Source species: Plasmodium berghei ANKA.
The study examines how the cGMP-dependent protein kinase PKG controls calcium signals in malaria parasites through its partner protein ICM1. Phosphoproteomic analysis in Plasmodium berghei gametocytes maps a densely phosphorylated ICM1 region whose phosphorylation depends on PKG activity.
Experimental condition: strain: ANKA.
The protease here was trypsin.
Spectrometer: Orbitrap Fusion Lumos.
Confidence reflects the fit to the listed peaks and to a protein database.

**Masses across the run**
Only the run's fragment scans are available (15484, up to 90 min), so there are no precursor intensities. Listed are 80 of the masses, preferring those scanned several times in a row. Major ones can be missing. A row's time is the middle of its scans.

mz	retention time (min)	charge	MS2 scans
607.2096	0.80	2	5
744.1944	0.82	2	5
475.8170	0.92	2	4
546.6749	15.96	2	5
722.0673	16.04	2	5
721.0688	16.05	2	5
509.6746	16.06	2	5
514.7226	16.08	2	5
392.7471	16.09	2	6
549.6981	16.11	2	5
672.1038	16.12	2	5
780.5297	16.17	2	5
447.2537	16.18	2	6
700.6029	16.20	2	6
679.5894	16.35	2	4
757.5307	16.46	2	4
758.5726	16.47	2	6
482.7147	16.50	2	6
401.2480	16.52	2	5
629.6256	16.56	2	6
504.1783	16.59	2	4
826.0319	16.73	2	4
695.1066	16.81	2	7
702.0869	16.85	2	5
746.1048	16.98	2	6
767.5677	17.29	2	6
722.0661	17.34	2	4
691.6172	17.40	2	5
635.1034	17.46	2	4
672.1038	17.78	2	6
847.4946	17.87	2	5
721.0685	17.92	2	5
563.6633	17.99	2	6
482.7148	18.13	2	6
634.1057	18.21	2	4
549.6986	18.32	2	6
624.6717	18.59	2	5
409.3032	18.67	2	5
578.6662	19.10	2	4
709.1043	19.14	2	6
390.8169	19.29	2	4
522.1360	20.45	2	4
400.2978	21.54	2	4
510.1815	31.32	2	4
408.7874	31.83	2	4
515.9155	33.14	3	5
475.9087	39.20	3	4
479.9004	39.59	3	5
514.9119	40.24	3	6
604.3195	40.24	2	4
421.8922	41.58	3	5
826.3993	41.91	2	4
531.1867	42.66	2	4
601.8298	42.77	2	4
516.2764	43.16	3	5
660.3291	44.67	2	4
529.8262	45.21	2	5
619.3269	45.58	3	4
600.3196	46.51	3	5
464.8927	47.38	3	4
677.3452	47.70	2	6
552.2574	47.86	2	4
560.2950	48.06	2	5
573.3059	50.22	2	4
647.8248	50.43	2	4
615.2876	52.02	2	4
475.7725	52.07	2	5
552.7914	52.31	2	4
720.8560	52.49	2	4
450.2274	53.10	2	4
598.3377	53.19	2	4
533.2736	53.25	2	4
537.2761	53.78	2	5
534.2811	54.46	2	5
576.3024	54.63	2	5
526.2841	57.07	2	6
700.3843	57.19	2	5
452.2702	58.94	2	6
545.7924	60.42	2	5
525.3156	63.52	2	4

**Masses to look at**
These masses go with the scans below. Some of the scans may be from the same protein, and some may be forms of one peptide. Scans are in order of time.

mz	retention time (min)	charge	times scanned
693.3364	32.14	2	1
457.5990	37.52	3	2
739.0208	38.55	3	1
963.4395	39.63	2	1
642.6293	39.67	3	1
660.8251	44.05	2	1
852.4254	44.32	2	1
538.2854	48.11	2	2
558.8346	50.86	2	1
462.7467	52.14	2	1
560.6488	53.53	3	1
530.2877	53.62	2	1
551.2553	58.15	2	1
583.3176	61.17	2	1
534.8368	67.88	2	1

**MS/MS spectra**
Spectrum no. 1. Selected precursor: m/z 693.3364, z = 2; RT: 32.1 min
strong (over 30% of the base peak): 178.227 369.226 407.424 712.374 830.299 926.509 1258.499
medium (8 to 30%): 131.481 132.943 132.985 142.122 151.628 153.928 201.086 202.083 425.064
Match: SNEETITQNPPR [0.90]
Source protein: Serine repeat antigen 1 (PBANKA_0305100, A0A509AH14)
Peak identities: 202.083 [b2]; 369.226 [y3]; 712.374 [y6]; 926.509 [y8]

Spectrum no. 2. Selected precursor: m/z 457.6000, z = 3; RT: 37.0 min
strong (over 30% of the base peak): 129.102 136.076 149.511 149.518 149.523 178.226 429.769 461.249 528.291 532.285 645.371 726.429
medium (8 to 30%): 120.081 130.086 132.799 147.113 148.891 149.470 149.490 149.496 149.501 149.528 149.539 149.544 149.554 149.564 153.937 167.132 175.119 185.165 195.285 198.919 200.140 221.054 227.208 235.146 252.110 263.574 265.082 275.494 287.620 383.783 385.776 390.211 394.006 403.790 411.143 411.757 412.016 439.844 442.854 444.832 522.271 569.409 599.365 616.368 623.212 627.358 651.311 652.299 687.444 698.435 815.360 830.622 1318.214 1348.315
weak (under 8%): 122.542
Match: SRGQVVVIAATNR [0.99]
Source protein: Cell division cycle protein 48 homologue, putative (PBANKA_1118600, A0A509AKL5)
Peak identities: 175.119 [y1]; 390.211 [y3]; 461.249 [y4]; 528.291 [b5]; 532.285 [y5]; 599.365 [a6]; 627.358 [b6]; 645.371 [y6]; 698.435 [a7]; 726.429 [b7]

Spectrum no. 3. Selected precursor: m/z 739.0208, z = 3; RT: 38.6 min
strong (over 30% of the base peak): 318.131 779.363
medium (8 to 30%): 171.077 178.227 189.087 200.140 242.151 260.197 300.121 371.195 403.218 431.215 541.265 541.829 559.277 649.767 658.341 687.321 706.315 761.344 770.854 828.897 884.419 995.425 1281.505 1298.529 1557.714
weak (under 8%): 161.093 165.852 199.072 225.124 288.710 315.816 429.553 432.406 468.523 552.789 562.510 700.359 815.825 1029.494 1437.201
Match: TSEIQVPSSEQNNTHTSDLK [0.90]
Source protein: Serine repeat antigen 1 (PBANKA_0305100, A0A509AH14)
Peak identities: 161.093 [a2]; 171.077 [b2-H2O]; 189.087 [b2]; 242.151 [internal-IQ]; 260.197 [y2]; 300.121 [b3-H2O]; 318.131 [b3]; 371.195 [internal-EIQ]; 403.218 [a4]; 431.215 [b4]; 541.265 [b5-H2O]; 559.277 [b5]; 658.341 [b6]; 687.321 [y12++]; 700.359 [y6]; 770.854 [y14-NH3++]; 779.363 [y14++]; 828.897 [y15++]; 884.419 [y16-NH3++]; 1029.494 [y9]; 1557.714 [y14]

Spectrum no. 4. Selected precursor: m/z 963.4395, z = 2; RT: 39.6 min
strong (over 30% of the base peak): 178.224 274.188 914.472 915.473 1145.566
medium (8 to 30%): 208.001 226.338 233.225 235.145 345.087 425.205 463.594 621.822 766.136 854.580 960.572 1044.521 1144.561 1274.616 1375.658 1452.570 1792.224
Match: VYDSSTETEPNTNVDVR [0.60]
Source protein: Serine repeat antigen 1 (PBANKA_0305100, A0A509AH14), if the peptide is right
Peak identities: 235.145 [a2]; 274.188 [y2]; 914.472 [y8]; 1144.561 [y10]; 1145.566 [y10 13C]

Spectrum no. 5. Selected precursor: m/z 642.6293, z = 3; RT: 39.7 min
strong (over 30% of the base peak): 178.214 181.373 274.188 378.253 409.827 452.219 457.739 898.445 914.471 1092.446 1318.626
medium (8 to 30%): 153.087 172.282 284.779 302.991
Match: VYDSSTETEPNTNVDVR [0.60]
Source protein: Serine repeat antigen 1 (PBANKA_0305100, A0A509AH14), if the peptide is right
Peak identities: 274.188 [y2]; 457.739 [y8++]; 914.471 [y8]

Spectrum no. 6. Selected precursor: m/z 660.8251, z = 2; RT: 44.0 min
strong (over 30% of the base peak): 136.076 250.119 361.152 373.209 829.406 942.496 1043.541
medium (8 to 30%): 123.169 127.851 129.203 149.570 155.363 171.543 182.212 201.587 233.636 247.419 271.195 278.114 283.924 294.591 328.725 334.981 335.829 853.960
Match: NYTINDNLPEK [0.90]
Source protein: Serine repeat antigen 1 (PBANKA_0305100, A0A509AH14)
Peak identities: 136.076 [immonium Y]; 250.119 [a2]; 278.114 [b2]; 361.152 [b3-H2O]; 373.209 [y3]; 829.406 [y7]; 942.496 [y8]; 1043.541 [y9]

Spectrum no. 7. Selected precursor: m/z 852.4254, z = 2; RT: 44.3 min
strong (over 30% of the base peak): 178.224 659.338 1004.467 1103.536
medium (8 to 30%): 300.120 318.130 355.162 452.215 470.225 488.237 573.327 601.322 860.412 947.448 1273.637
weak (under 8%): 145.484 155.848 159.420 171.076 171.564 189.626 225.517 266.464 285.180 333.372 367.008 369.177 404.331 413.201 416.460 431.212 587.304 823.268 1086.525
Match: TSELGIVGSGGSPQESAK [0.90]
Source protein: Serine repeat antigen 1 (PBANKA_0305100, A0A509AH14)
Peak identities: 171.076 [b2-H2O]; 300.120 [b3-H2O]; 318.130 [b3]; 355.162 [internal-PQE]; 413.201 [b4-H2O]; 431.212 [b4]; 470.225 [b5-H2O]; 488.237 [b5]; 573.327 [a6]; 601.322 [b6]; 659.338 [y6]; 860.412 [y9]; 947.448 [y10]; 1004.467 [y11]; 1103.536 [y12]; 1273.637 [y14]

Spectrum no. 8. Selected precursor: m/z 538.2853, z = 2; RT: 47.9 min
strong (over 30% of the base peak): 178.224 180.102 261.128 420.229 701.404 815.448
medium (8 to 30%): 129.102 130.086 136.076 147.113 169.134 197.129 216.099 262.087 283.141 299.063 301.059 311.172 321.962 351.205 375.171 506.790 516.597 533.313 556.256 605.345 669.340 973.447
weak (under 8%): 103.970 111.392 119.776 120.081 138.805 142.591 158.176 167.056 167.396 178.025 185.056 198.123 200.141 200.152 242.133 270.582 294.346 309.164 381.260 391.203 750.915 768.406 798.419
Match: LM(ox)NPAIC(cam)LK [0.99]
Source protein: Serine repeat antigen 1 (PBANKA_0305100, A0A509AH14)
Peak identities: 129.102 [y1-H2O]; 130.086 [y1-NH3]; 147.113 [y1]; 197.129 [b2-CH4SO]; 261.128 [b2]; 283.141 [internal-NPA]; 311.172 [b3-CH4SO]; 351.205 [y6++]; 375.171 [b3]; 420.229 [y3]; 533.313 [y4]; 701.404 [y6]; 798.419 [y7-NH3]; 815.448 [y7]

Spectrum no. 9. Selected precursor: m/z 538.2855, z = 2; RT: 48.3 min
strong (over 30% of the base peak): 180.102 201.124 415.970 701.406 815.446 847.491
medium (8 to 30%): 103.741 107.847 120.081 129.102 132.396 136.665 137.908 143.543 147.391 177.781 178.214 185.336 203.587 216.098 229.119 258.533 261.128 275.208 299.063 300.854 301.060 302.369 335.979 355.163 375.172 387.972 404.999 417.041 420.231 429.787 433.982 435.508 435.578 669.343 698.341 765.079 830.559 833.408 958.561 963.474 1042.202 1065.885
Same precursor as scan 8 and at about the same time. Recurring here: scan 8's b2, b3, y3, y6 and y7.
Match: LM(ox)NPAIC(cam)LK [0.90]
Source protein: Serine repeat antigen 1 (PBANKA_0305100, A0A509AH14)
Peak identities: 129.102 [y1-H2O]; 261.128 [b2]; 375.172 [b3]; 420.231 [y3]; 701.406 [y6]; 815.446 [y7]

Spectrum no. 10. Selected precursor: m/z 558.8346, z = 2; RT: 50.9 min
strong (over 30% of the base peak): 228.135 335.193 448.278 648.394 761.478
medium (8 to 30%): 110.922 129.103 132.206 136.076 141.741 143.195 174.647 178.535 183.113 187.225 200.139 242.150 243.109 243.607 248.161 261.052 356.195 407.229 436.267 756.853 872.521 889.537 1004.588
Match: LNQISIISTK [0.99]
Source protein: Serine repeat antigen 1 (PBANKA_0305100, A0A509AH14)
Peak identities: 129.103 [y1-H2O]; 200.139 [a2]; 228.135 [b2]; 242.150 [internal-QI]; 243.109 [internal-NQ]; 248.161 [y2]; 335.193 [y3]; 356.195 [b3]; 436.267 [y8-H2O++]; 448.278 [y4]; 648.394 [y6]; 761.478 [y7]; 889.537 [y8]

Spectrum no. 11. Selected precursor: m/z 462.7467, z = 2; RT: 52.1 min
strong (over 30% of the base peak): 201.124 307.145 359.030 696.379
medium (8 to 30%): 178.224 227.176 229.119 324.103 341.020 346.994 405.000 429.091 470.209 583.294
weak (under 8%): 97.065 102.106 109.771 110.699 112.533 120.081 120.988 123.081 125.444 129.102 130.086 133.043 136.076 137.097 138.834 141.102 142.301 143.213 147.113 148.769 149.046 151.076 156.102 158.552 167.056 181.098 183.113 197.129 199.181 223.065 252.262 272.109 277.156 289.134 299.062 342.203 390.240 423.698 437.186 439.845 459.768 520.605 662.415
Match: DILLYC(cam)K [0.98]
Source protein: Serine repeat antigen 1 (PBANKA_0305100, A0A509AH14)
Peak identities: 129.102 [y1-H2O]; 130.086 [y1-NH3]; 133.043 [immonium C(cam)]; 136.076 [immonium Y]; 147.113 [y1]; 199.181 [internal-IL-CO]; 201.124 [a2]; 227.176 [internal-IL]; 229.119 [b2]; 277.156 [internal-LY]; 289.134 [y2-H2O]; 307.145 [y2]; 324.103 [internal-YC(cam)]; 342.203 [b3]; 390.240 [internal-LLY]; 437.186 [internal-LYC(cam)]; 470.209 [y3]; 583.294 [y4]; 696.379 [y5]

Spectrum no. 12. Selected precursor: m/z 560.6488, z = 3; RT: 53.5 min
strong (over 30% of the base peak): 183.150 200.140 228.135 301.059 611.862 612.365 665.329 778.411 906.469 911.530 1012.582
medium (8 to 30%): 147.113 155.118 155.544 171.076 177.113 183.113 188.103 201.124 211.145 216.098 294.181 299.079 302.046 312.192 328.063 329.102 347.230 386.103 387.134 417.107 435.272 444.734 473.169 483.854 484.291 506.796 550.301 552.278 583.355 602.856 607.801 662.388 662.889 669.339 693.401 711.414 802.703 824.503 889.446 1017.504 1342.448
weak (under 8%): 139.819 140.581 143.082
Match: NLETPITSIQVHTVK [0.99]
Source protein: Serine repeat antigen 1 (PBANKA_0305100, A0A509AH14)
Peak identities: 147.113 [y1]; 200.140 [a2]; 228.135 [b2]; 294.181 [internal-TPI-H2O]; 312.192 [internal-TPI]; 347.230 [y3]; 484.291 [y4]; 506.796 [y9++]; 583.355 [y5]; 602.856 [y11-H2O++]; 611.862 [y11++]; 612.365 [y11++ 13C]; 662.388 [y12++]; 693.401 [y6-H2O]; 711.414 [y6]; 824.503 [y7]; 911.530 [y8]; 1012.582 [y9]
Likely co-fragmented peptide: NTQIDDFIR, 2+, precursor 561.28. Ions: 216.098 [b2]; 435.272 [y3]; 550.301 [y4]; 665.329 [y5]; 778.411 [y6]; 906.469 [y7]

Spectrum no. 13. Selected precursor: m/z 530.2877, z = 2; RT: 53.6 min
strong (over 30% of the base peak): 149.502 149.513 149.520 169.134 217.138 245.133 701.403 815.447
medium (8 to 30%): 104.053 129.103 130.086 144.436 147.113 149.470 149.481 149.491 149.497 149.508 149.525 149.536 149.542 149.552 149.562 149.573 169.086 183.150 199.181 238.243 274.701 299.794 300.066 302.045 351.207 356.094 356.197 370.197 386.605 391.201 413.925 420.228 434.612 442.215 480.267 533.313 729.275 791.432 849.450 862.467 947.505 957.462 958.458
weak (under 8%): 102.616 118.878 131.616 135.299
Relative to scan 8, this peptide measures about 16.00 Da lighter. Shared peaks include scan 8's y1, y3, y4, y6, y6++ and y7. Shifted by that mass: scan 8's b2 to 245.133.
Match: LMNPAIC(cam)LK [0.99]
Source protein: Serine repeat antigen 1 (PBANKA_0305100, A0A509AH14)
Peak identities: 104.053 [immonium M]; 129.103 [y1-H2O]; 130.086 [y1-NH3]; 147.113 [y1]; 217.138 [a2]; 245.133 [b2]; 351.207 [y6++]; 420.228 [y3]; 442.215 [internal-PAIC(cam)]; 533.313 [y4]; 701.403 [y6]; 815.447 [y7]

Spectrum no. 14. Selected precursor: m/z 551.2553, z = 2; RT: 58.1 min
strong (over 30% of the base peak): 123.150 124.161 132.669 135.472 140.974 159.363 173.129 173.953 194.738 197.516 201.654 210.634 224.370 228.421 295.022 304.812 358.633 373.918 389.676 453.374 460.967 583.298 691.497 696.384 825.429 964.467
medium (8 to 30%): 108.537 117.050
Match: M(ox)EELNFFR [0.90]
Source protein: Cell division cycle protein 48 homologue, putative (PBANKA_1118600, A0A509AKL5)
Peak identities: 583.298 [y4]; 696.384 [y5]; 825.429 [y6]

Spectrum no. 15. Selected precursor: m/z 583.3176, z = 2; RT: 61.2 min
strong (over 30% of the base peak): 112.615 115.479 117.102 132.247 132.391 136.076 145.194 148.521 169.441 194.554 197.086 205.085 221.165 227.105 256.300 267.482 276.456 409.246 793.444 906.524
Match: VC(cam)LGDIVYVK [0.80]
Source protein: Cell division cycle protein 48 homologue, putative (PBANKA_1118600, A0A509AKL5), if the peptide is right
Peak identities: 136.076 [immonium Y]; 409.246 [y3]; 793.444 [y7]; 906.524 [y8]

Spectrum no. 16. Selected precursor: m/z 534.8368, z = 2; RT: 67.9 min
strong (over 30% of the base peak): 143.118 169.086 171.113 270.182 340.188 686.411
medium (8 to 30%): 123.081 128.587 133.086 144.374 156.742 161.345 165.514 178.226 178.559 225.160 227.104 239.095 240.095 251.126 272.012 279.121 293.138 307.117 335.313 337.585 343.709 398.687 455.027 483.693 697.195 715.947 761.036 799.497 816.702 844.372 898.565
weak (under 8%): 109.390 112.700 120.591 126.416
Match: GLVLPELISK [0.90]
Source protein: Serine repeat antigen 1 (PBANKA_0305100, A0A509AH14)
Peak identities: 143.118 [a2]; 171.113 [b2]; 227.104 [internal-PE]; 270.182 [b3]; 340.188 [internal-LPE]; 343.709 [y6++]; 686.411 [y6]; 799.497 [y7]; 898.565 [y8]

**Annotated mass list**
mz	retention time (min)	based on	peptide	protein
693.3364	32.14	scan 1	SNEETITQNPPR	Serine repeat antigen 1 (A0A509AH14)
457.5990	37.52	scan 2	SRGQVVVIAATNR	Cell division cycle protein 48 homologue, putative (A0A509AKL5)
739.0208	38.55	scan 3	TSEIQVPSSEQNNTHTSDLK	Serine repeat antigen 1 (A0A509AH14)
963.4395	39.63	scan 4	VYDSSTETEPNTNVDVR (uncertain)	Serine repeat antigen 1 (A0A509AH14), if the peptide is right
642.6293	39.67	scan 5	VYDSSTETEPNTNVDVR (uncertain)	Serine repeat antigen 1 (A0A509AH14), if the peptide is right
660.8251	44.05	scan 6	NYTINDNLPEK	Serine repeat antigen 1 (A0A509AH14)
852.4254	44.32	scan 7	TSELGIVGSGGSPQESAK	Serine repeat antigen 1 (A0A509AH14)
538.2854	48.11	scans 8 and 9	LM(ox)NPAIC(cam)LK	Serine repeat antigen 1 (A0A509AH14)
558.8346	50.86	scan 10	LNQISIISTK	Serine repeat antigen 1 (A0A509AH14)
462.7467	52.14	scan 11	DILLYC(cam)K	Serine repeat antigen 1 (A0A509AH14)
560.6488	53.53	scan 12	NLETPITSIQVHTVK	Serine repeat antigen 1 (A0A509AH14)
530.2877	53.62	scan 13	LMNPAIC(cam)LK	Serine repeat antigen 1 (A0A509AH14)
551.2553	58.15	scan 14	M(ox)EELNFFR	Cell division cycle protein 48 homologue, putative (A0A509AKL5)
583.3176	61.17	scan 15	VC(cam)LGDIVYVK (uncertain)	Cell division cycle protein 48 homologue, putative (A0A509AKL5), if the peptide is right
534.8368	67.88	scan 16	GLVLPELISK	Serine repeat antigen 1 (A0A509AH14)

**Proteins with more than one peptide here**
- Scans 1, 3, 6, 7, 8, 9, 10, 11, 12, 13 and 16: 9 peptides of Serine repeat antigen 1 (PBANKA_0305100, A0A509AH14). These scans cover residues 125-136, 173-190, 385-404, 494-503, 576-590, 602-612, 712-718, 763-771 and 782-791 of its 1406 residues. Scans 4 and 5 may belong here too.
- Scans 2 and 14: 2 peptides of Cell division cycle protein 48 homologue, putative (PBANKA_1118600, A0A509AKL5). These scans cover residues 47-54 and 338-350 of its 815 residues. Scan 15 may belong here too.